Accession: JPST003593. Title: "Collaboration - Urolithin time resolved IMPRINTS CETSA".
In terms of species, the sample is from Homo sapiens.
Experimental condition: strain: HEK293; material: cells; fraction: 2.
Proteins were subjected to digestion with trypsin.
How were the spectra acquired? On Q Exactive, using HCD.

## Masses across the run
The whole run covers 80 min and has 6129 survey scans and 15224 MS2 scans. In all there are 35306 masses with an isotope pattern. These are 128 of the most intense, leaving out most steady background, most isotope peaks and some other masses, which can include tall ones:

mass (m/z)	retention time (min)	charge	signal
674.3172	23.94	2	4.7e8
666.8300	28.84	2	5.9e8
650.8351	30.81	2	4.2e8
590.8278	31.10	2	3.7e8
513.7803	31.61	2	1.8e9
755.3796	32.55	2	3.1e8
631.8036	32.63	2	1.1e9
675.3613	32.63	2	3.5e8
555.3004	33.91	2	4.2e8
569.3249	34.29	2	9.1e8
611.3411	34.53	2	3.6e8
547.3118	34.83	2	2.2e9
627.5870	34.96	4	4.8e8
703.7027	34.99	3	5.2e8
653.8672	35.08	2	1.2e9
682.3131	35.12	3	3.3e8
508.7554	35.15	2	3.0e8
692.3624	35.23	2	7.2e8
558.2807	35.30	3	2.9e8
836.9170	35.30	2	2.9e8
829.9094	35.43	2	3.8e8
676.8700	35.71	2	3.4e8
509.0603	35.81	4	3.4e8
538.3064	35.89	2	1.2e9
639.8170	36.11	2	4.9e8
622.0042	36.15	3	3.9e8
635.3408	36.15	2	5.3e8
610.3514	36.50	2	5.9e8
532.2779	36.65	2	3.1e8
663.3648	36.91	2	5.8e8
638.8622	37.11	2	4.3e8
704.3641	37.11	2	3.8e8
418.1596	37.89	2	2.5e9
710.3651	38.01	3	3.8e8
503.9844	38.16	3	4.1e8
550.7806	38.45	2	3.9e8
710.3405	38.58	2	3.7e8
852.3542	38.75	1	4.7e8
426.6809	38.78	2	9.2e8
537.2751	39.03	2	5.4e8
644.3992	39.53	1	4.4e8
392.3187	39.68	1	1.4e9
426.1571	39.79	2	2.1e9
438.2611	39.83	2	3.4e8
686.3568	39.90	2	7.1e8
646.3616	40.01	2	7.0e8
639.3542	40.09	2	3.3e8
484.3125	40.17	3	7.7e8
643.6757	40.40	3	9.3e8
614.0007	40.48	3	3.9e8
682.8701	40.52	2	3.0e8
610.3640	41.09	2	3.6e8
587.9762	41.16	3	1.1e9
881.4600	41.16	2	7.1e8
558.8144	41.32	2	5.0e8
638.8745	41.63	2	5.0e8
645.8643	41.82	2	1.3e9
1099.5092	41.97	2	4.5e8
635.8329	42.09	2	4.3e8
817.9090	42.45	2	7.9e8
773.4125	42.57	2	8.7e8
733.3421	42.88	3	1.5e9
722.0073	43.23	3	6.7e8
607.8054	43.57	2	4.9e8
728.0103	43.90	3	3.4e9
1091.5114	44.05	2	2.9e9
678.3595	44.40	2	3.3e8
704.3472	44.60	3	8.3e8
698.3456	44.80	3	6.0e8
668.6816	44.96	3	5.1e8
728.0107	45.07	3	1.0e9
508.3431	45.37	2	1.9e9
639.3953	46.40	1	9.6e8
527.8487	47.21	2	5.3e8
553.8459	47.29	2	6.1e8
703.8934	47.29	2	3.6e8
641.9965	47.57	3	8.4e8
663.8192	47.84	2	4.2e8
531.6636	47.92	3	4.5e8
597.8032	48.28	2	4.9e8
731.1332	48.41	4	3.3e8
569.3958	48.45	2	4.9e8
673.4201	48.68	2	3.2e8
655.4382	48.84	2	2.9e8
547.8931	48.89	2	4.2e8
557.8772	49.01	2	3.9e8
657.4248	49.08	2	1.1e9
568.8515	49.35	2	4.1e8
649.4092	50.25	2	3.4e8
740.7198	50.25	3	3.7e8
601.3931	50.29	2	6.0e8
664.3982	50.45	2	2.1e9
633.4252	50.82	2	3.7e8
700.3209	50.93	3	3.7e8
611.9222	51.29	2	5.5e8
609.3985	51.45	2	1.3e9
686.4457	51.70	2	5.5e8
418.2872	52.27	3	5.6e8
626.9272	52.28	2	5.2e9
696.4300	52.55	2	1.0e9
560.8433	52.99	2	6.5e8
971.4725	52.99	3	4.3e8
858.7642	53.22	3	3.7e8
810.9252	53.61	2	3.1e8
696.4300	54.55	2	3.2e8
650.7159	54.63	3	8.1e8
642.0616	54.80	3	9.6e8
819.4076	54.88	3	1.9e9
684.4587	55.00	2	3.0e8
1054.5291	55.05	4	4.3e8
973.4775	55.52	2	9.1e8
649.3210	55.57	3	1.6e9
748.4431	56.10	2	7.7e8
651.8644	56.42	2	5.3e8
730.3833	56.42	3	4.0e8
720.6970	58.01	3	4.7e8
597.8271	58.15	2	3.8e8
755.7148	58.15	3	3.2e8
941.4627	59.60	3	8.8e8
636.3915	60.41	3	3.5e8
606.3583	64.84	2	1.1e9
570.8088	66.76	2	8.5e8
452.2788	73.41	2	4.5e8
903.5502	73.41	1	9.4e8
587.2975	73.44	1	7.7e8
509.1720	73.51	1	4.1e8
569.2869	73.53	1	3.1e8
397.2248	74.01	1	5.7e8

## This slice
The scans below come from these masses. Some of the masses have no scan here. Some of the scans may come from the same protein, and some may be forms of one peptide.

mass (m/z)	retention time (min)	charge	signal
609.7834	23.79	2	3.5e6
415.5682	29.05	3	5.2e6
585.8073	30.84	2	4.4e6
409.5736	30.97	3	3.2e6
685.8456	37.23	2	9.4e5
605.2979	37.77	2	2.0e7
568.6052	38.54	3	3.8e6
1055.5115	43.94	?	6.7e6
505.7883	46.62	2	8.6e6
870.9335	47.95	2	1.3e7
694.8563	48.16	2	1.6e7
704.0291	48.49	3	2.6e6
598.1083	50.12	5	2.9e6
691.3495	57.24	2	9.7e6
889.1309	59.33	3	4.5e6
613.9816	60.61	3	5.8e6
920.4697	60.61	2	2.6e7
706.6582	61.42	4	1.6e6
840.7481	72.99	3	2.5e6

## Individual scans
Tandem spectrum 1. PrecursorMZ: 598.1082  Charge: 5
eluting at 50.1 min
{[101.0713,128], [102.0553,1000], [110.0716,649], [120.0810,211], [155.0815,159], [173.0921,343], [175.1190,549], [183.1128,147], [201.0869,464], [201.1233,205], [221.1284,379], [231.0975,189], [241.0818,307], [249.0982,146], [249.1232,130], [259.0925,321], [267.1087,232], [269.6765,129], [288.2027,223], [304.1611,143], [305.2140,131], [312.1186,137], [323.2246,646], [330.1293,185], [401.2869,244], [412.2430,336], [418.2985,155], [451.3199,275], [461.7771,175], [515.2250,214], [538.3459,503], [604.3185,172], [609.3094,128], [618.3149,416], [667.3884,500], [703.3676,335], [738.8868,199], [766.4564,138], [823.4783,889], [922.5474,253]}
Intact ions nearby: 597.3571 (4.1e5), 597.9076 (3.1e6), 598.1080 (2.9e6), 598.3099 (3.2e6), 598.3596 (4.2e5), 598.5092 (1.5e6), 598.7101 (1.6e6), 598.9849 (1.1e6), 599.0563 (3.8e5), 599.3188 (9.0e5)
Annotation:
175.1190  y1
288.2027  y2
401.2869  y3
538.3459  y4
269.6765  y4^2+
667.3884  y5
766.4564  y6
823.4783  y7
412.2430  y7^2+
922.5474  y8
461.7771  y8^2+
618.3149  b8^2+
703.3676  b10^2+
738.8868  b11^2+
609.3094  b8-18^2+
173.0921  int. AE-28
183.1128  int. VT-18
201.0869  int. AE
201.1233  int. VT
231.0975  int. EE-28
241.0818  int. EE-18
249.0982  int. EH-18
259.0925  int. EE
267.1087  int. EH
312.1186  int. AEE-18
330.1293  int. AEE
102.0553  imm E
110.0716  imm H
120.0810  imm F
305.2140  whole tag
Best hit: (+304.21)-TFEHVTSEIGAEEAEEVGVEHLLR at M+1, 90%

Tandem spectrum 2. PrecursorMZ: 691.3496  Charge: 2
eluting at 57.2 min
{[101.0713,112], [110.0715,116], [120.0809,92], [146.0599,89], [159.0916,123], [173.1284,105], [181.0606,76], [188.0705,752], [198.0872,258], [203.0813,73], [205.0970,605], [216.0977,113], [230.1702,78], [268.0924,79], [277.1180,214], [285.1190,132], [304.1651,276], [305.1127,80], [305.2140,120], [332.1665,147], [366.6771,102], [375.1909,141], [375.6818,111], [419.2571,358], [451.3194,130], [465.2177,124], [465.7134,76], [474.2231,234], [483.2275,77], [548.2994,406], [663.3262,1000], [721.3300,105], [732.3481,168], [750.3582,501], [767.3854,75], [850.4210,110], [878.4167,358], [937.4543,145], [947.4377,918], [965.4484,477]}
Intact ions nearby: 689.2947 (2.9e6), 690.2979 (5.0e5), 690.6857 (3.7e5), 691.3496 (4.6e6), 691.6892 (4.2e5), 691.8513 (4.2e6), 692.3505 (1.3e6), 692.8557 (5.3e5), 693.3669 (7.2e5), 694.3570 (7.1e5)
Annotation:
205.0970  y1
304.1651  y2
419.2571  b1
548.2994  b2
663.3262  b3
750.3582  b4
878.4167  b5
965.4484  b6
732.3481  b4-18
947.4377  b6-18
850.4210  a5
937.4543  a6
198.0872  int. SQ-18
216.0977  int. SQ
101.0713  imm Q
159.0916  imm W
305.2140  whole tag
Best hit: (+304.21)-NEDSQSIVW, 99%

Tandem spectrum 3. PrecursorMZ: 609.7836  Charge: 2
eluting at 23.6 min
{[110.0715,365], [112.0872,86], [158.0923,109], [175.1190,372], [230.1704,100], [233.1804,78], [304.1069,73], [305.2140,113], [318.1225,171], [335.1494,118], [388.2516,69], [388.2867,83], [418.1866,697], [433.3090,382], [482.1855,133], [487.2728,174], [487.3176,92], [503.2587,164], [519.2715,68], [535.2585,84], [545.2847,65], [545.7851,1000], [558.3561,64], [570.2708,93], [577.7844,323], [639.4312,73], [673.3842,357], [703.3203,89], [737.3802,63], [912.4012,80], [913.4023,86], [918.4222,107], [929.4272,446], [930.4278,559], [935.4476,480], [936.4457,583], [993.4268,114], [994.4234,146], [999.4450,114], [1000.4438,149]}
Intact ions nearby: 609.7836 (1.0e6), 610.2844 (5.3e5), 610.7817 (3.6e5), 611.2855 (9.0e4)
Annotation:
175.1190  y1
335.1494  y2
482.1855  y3
737.3802  b4
158.0923  y1-17
318.1225  y2-17
418.1866  y3-64
703.3203  y6-64
487.3176  b2-64
558.3561  b3-64
673.3842  b4-64
577.7844  p-64^2+
112.0872  imm R-17
305.2140  whole tag
Best hit: (+304.21)-M(+15.99)VADM(+15.99)C(+57.02)R, 90%

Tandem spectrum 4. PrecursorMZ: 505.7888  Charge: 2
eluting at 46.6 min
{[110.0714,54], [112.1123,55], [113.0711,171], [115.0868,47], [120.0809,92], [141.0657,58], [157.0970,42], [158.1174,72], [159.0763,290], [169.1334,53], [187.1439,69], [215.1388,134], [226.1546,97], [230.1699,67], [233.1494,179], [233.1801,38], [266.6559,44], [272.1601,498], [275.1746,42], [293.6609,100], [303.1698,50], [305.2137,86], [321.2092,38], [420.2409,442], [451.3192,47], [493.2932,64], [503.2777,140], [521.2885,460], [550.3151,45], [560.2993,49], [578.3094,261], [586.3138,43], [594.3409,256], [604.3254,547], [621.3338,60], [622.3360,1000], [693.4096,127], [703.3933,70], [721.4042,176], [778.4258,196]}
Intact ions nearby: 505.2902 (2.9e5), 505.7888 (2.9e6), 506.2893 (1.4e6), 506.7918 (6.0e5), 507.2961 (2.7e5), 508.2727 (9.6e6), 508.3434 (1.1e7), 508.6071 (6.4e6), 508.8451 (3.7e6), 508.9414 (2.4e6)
Annotation:
233.1494  y2
420.2409  b1
521.2885  b2
622.3360  b3
721.4042  b4
778.4258  b5
215.1388  y2-18
272.1601  y3-18
503.2777  b2-18
604.3254  b3-18
703.3933  b4-18
493.2932  a2
594.3409  a3
693.4096  a4
141.0657  int. GT-18
157.0970  int. VG
159.0763  int. GT
305.2137  whole tag
Best hit: (+304.21)-DTTVGTL, 98%

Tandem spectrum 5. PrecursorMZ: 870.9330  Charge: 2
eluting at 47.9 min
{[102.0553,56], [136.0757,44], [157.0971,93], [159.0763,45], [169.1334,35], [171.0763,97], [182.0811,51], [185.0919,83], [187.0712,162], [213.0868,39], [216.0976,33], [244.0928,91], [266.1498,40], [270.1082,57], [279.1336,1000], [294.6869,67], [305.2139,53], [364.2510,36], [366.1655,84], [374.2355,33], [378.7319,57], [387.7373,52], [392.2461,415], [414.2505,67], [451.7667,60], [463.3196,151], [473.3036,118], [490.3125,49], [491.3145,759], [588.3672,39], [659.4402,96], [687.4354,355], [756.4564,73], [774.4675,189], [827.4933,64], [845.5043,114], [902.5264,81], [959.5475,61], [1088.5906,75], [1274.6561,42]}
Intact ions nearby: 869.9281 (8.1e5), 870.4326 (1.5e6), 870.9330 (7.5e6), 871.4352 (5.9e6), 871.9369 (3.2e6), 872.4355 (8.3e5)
Annotation:
182.0811  y1
279.1336  y2
366.1655  y3
392.2461  b1
491.3145  b2
588.3672  b3
687.4354  b4
774.4675  b5
845.5043  b6
902.5264  b7
959.5475  b8
1088.5906  b9
1274.6561  b11
473.3036  b2-18
756.4564  b5-18
827.4933  b6-18
364.2510  a1
463.3196  a2
659.4402  a4
157.0971  int. SP-28
159.0763  int. SA
185.0919  int. SP
187.0712  int. GE
216.0976  int. SAG
244.0928  int. GGE
102.0553  imm E
136.0757  imm Y
305.2139  whole tag
Best hit: (+304.21)-SVPVSAGGEGETSPY, 99%

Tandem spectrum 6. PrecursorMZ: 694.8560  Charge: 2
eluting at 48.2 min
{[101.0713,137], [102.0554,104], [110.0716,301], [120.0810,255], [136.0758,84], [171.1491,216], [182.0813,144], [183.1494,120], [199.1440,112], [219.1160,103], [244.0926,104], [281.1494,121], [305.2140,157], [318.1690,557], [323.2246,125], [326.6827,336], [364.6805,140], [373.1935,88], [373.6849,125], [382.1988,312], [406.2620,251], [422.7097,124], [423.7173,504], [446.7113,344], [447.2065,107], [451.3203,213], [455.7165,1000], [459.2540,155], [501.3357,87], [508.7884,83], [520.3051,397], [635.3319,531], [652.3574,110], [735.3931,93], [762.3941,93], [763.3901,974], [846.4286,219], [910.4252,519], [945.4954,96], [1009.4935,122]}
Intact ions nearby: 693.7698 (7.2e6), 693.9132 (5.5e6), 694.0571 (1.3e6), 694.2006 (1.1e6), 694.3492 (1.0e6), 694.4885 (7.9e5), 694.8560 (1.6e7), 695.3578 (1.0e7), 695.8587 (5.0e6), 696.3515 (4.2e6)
Annotation:
182.0813  y1
281.1494  y2
406.2620  b1
520.3051  b2
635.3319  b3
763.3901  b4
910.4252  b5
1009.4935  b6
846.4286  b5-64
945.4954  b6-64
735.3931  a4
101.0713  imm Q
136.0758  imm Y
305.2140  whole tag
Best hit: (+304.21)-TNDQM(+15.99)VVVY, 99%

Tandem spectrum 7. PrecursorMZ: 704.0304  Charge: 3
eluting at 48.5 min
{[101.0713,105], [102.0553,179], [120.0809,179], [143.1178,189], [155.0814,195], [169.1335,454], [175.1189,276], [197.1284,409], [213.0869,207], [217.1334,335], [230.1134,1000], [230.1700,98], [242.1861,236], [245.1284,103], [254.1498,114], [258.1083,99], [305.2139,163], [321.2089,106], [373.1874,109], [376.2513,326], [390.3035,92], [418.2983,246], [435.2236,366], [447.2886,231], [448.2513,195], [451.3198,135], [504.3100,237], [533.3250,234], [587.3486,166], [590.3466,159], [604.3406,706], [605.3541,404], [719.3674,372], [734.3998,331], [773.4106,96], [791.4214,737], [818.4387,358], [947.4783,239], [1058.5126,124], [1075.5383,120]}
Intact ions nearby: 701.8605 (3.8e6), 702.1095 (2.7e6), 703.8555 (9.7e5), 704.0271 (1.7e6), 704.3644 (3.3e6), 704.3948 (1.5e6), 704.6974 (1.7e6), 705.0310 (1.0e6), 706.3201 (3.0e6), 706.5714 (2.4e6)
Annotation:
175.1189  y1
448.2513  y4
604.3406  y6
719.3674  y7
818.4387  y8
947.4783  y9
1075.5383  y10
376.2513  b1
447.2886  b2
504.3100  b3
605.3541  b4
734.3998  b5
791.4214  b6
1058.5126  y10-17
587.3486  b4-18
773.4106  b6-18
155.0814  int. GP
217.1334  int. PF-28
230.1134  int. AGT
245.1284  int. PF
258.1083  int. QE
373.1874  int. PFQ
101.0713  imm Q
102.0553  imm E
120.0809  imm F
305.2139  whole tag
Best hit: (+304.21)-AAGTEGPFQEVDGVATTR, 99%

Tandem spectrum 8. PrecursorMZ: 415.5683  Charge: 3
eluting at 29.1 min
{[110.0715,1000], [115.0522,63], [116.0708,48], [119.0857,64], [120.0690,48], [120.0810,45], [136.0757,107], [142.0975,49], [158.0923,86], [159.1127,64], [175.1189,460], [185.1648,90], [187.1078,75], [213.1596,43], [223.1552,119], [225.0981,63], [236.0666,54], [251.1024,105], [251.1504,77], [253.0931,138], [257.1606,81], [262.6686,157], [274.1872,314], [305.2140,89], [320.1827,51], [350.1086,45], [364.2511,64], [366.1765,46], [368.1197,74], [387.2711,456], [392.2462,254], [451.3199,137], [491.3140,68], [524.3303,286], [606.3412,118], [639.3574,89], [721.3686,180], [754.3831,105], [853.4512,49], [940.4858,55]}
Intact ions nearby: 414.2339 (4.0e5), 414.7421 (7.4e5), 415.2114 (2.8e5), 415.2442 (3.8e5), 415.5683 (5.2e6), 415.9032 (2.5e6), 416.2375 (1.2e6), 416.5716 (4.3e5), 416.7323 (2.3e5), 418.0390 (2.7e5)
Annotation:
175.1189  y1
274.1872  y2
387.2711  y3
524.3303  y4
262.6686  y4^2+
639.3574  y5
320.1827  y5^2+
754.3831  y6
853.4512  y7
392.2462  b1
491.3140  b2
606.3412  b3
721.3686  b4
158.0923  y1-17
257.1606  y2-17
364.2511  a1
185.1648  int. IV-28
213.1596  int. IV
223.1552  int. HI-28
225.0981  int. DH-28
251.1504  int. HI
253.0931  int. DH
366.1765  int. DHI
368.1197  int. DDH
110.0715  imm H
305.2140  whole tag
Best hit: (+304.21)-SVDDHIVR, 99%

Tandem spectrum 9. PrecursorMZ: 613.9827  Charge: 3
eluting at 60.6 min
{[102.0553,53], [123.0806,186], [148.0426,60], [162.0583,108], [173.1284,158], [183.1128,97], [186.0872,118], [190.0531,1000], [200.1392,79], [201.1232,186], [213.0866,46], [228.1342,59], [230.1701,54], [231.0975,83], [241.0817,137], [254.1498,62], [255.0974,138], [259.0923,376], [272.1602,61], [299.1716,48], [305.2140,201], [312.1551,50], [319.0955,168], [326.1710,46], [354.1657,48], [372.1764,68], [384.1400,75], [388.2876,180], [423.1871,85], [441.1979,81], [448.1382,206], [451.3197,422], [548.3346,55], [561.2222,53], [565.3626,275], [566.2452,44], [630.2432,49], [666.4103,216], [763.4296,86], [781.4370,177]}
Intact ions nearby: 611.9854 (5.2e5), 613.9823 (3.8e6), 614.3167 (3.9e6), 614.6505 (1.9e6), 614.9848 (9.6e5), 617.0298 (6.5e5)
Annotation:
451.3197  y1
565.3626  y2
666.4103  y3
781.4370  y4
190.0531  b1
319.0955  b2
448.1382  b3
561.2222  b4
548.3346  y2-17
763.4296  y4-18
255.0974  b2-64
384.1400  b3-64
630.2432  b5-18
162.0583  a1
173.1284  int. IS-28
183.1128  int. IS-18
186.0872  int. AN
200.1392  int. NL-28
201.1232  int. IS
228.1342  int. NL
231.0975  int. EE-28
241.0817  int. EE-18
254.1498  int. SLA-18
259.0923  int. EE
272.1602  int. SLA
299.1716  int. LAN
354.1657  int. EEI-18
372.1764  int. EEI
102.0553  imm E
305.2140  whole tag
Best hit: (+42.01)-M(+15.99)EEISLANLDTNK(+304.21), 99%

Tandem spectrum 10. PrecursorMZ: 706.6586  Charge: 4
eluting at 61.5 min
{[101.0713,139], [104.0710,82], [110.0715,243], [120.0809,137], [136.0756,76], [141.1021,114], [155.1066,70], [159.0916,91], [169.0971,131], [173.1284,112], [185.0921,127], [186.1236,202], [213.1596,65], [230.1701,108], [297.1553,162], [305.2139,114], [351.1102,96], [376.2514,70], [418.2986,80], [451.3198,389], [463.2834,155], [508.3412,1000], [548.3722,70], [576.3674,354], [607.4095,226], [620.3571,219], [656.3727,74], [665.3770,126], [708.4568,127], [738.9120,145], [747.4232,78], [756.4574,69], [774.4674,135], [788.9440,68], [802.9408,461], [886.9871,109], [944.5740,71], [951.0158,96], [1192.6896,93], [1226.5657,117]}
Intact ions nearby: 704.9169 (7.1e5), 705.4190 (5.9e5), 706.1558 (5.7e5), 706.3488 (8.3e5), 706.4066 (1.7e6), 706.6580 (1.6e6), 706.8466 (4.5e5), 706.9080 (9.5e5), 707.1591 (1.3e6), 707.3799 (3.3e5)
Annotation:
451.3198  y1
508.3412  y2
607.4095  y3
708.4568  y4
376.2514  b1
463.2834  b2
576.3674  b3
774.4674  b5
944.5740  b7
1192.6896  b9
665.3770  b10^2+
738.9120  b11^2+
802.9408  b12^2+
886.9871  b14^2+
951.0158  b15^2+
756.4574  b5-18
656.3727  b10-18^2+
548.3722  a3
141.1021  int. PA-28
169.0971  int. PA
297.1553  int. QPA
101.0713  imm Q
110.0715  imm H
120.0809  imm F
305.2139  whole tag
Best hit: (+304.21)-ASLPTLGFTHFQPAQLTTVGK(+304.21) at M+1, 99%

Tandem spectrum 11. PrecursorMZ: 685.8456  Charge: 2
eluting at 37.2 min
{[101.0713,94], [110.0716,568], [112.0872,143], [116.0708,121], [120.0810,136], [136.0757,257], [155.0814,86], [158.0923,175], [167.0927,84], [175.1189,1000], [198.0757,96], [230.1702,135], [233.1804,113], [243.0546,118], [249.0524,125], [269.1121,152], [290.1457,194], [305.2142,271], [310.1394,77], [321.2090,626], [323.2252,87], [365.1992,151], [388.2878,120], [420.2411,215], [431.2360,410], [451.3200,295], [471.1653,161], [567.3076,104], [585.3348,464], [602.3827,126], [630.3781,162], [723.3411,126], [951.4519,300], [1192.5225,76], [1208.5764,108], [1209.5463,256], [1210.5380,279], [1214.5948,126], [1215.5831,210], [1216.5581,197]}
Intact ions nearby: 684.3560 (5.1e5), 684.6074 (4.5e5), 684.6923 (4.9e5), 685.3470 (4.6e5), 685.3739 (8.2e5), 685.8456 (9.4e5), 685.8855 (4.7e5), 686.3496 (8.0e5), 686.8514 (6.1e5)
Annotation:
175.1189  y1
290.1457  y2
951.4519  y9
420.2411  b1
567.3076  b2
158.0923  y1-17
112.0872  imm R-17
120.0810  imm F
305.2142  whole tag
Best hit: (+304.21)-DFVASGAEDR, 90%

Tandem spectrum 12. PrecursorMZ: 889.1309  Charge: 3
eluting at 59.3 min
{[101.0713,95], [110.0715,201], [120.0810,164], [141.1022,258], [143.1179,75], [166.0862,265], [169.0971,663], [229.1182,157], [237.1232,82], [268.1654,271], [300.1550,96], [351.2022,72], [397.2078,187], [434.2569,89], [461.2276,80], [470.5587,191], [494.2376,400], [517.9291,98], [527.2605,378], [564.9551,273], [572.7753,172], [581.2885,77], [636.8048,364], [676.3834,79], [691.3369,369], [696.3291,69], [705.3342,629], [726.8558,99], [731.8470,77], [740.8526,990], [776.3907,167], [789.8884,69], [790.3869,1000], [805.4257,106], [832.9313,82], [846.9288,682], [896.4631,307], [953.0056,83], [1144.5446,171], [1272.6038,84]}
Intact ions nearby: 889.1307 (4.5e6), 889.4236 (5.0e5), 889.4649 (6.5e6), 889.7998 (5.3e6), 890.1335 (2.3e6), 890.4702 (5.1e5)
Annotation:
166.0862  y1
237.1232  y2
434.2569  b1
676.3834  b3
805.4257  b4
1144.5446  b7
572.7753  b7^2+
1272.6038  b8
636.8048  b8^2+
705.3342  b9^2+
740.8526  b10^2+
790.3869  b11^2+
846.9288  b12^2+
896.4631  b13^2+
953.0056  b14^2+
696.3291  b9-18^2+
731.8470  b10-18^2+
141.1022  int. PA-28
169.0971  int. PA
229.1182  int. VE
268.1654  int. PAV
300.1550  int. AVE
397.2078  int. PAVE
101.0713  imm Q
110.0715  imm H
120.0810  imm F
Best hit: (+304.21)-ELEESHDQHAVLVLQPAVEAF, 99%

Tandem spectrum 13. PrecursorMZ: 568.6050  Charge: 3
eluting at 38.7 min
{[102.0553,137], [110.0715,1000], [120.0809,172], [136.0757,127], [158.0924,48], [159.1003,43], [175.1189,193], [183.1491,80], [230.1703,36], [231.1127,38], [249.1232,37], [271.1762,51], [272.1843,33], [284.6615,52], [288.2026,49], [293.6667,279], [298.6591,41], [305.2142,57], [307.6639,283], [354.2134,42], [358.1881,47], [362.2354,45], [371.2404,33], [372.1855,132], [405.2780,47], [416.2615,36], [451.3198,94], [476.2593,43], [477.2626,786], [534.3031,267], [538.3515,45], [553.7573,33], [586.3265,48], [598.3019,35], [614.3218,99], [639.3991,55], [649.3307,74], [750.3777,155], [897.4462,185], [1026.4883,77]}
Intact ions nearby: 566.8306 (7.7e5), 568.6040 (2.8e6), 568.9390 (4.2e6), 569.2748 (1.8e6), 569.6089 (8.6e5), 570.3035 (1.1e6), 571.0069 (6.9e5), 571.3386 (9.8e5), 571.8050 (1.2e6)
Annotation:
175.1189  y1
288.2026  y2
598.3019  y4
362.2354  b1
477.2626  b2
614.3218  b3
307.6639  b3^2+
372.1855  b4^2+
553.7573  b7^2+
158.0924  y1-17
271.1762  y2-17
371.2404  y3-64
534.3031  y4-64
649.3307  y5-64
750.3777  y6-64
897.4462  y7-64
1026.4883  y8-64
298.6591  b3-18^2+
586.3265  a3
231.1127  int. FT-18
249.1232  int. FT
102.0553  imm E
110.0715  imm H
120.0809  imm F
136.0757  imm Y
305.2142  whole tag
Best hit: (+304.21)-GDHEFTDYM(+15.99)IR, 99%

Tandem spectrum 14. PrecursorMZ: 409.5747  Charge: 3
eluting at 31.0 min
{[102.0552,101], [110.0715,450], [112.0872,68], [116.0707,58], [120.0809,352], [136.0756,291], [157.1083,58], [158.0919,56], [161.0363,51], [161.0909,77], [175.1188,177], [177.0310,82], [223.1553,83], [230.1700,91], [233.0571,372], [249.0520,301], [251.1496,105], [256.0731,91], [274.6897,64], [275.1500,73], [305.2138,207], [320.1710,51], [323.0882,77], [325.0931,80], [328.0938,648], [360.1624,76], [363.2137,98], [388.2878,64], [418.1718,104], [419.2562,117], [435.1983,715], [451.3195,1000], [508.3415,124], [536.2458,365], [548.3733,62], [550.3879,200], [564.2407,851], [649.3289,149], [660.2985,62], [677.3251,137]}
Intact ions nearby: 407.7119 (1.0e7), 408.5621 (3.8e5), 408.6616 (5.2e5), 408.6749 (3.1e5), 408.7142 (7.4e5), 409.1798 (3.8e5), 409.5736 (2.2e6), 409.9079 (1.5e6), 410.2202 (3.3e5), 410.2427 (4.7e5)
Annotation:
451.3195  y1
550.3879  y2
320.1710  b2
435.1983  b3
564.2407  b4
677.3251  b5
418.1718  b3-17
660.2985  b5-17
536.2458  a4
649.3289  a5
102.0552  imm E
112.0872  imm R-17
136.0756  imm Y
305.2138  whole tag
Best hit: RYDEIVK(+304.21), 98%

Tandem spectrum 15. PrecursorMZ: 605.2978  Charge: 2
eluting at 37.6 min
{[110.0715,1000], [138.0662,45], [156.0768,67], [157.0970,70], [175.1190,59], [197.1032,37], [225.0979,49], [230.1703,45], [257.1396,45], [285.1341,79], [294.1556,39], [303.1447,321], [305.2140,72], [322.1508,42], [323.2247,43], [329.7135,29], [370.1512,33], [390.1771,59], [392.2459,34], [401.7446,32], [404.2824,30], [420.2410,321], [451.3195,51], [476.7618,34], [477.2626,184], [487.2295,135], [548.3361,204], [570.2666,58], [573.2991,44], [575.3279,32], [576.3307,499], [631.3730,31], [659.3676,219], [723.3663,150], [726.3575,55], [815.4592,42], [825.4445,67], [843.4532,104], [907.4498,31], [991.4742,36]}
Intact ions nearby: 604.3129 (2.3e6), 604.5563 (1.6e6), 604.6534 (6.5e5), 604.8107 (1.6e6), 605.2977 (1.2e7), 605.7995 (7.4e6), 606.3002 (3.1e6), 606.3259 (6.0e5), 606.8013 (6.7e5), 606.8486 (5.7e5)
Annotation: none made
Best hit: none found

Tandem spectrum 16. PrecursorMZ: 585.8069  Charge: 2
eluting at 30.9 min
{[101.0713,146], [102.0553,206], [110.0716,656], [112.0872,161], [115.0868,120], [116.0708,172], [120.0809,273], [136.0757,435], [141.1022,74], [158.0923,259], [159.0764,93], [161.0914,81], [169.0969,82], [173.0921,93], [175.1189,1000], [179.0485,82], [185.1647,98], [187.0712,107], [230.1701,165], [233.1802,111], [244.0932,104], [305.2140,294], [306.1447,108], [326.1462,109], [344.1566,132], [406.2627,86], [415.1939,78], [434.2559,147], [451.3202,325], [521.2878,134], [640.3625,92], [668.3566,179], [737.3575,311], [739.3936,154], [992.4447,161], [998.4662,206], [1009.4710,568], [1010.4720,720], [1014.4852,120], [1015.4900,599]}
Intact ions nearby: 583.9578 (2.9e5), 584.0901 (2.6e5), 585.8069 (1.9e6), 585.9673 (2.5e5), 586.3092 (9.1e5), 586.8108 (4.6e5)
Annotation:
175.1189  y1
737.3575  y7
434.2559  b1
521.2878  b2
668.3566  b3
739.3936  b4
158.0923  y1-17
344.1566  y3-17
415.1939  y4-17
406.2627  a1
640.3625  a3
306.1447  int. SFA
102.0553  imm E
112.0872  imm R-17
120.0809  imm F
305.2140  whole tag
Best hit: (+304.21)-ESFAAGER, 98%

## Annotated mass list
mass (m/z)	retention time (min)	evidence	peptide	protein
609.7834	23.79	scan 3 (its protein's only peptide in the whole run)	(+304.21)-M(+15.99)VADM(+15.99)C(+57.02)R	PSME4 (rests on one peptide)
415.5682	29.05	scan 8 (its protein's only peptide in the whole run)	(+304.21)-SVDDHIVR	SMC5 (rests on one peptide)
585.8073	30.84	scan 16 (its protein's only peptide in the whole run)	(+304.21)-ESFAAGER	SEPSECS (rests on one peptide)
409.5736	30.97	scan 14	RYDEIVK(+304.21)	EEF1A2
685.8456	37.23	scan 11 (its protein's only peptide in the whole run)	(+304.21)-DFVASGAEDR	FBXW5 (rests on one peptide)
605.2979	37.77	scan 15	not assigned	-
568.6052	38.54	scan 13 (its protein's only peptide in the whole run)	(+304.21)-GDHEFTDYM(+15.99)IR	CMTR1 (rests on one peptide)
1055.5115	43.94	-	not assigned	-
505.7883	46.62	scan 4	(+304.21)-DTTVGTL	PSMD7
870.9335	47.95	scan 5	(+304.21)-SVPVSAGGEGETSPY	HUWE1
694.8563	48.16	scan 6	(+304.21)-TNDQM(+15.99)VVVY	PSMD7
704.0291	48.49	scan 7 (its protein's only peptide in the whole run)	(+304.21)-AAGTEGPFQEVDGVATTR	PTPRF (rests on one peptide)
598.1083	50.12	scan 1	(+304.21)-TFEHVTSEIGAEEAEEVGVEHLLR at M+1	PSMD7
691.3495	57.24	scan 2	(+304.21)-NEDSQSIVW	ATXN10
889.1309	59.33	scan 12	(+304.21)-ELEESHDQHAVLVLQPAVEAF	HUWE1
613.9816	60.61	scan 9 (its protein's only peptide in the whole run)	(+42.01)-M(+15.99)EEISLANLDTNK(+304.21)	ATXN7L3B (rests on one peptide)
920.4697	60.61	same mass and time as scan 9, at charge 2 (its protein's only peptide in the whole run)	(+42.01)-M(+15.99)EEISLANLDTNK(+304.21)	ATXN7L3B (rests on one peptide)
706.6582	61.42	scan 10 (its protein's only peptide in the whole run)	(+304.21)-ASLPTLGFTHFQPAQLTTVGK(+304.21) at M+1	ADSL (rests on one peptide)
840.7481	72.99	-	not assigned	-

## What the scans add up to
- Scans 1, 4 and 6: 3 peptides of 26S proteasome non-ATPase regulatory subunit 7 (PSMD7, P51665). These scans cover residues 154-177, 181-187 and 253-261 of its 324 residues.
- Scans 5 and 12: 2 peptides of E3 ubiquitin-protein ligase HUWE1 (HUWE1, Q7Z6Z7). These scans cover residues 3410-3424 and 3866-3886 of its 4374 residues.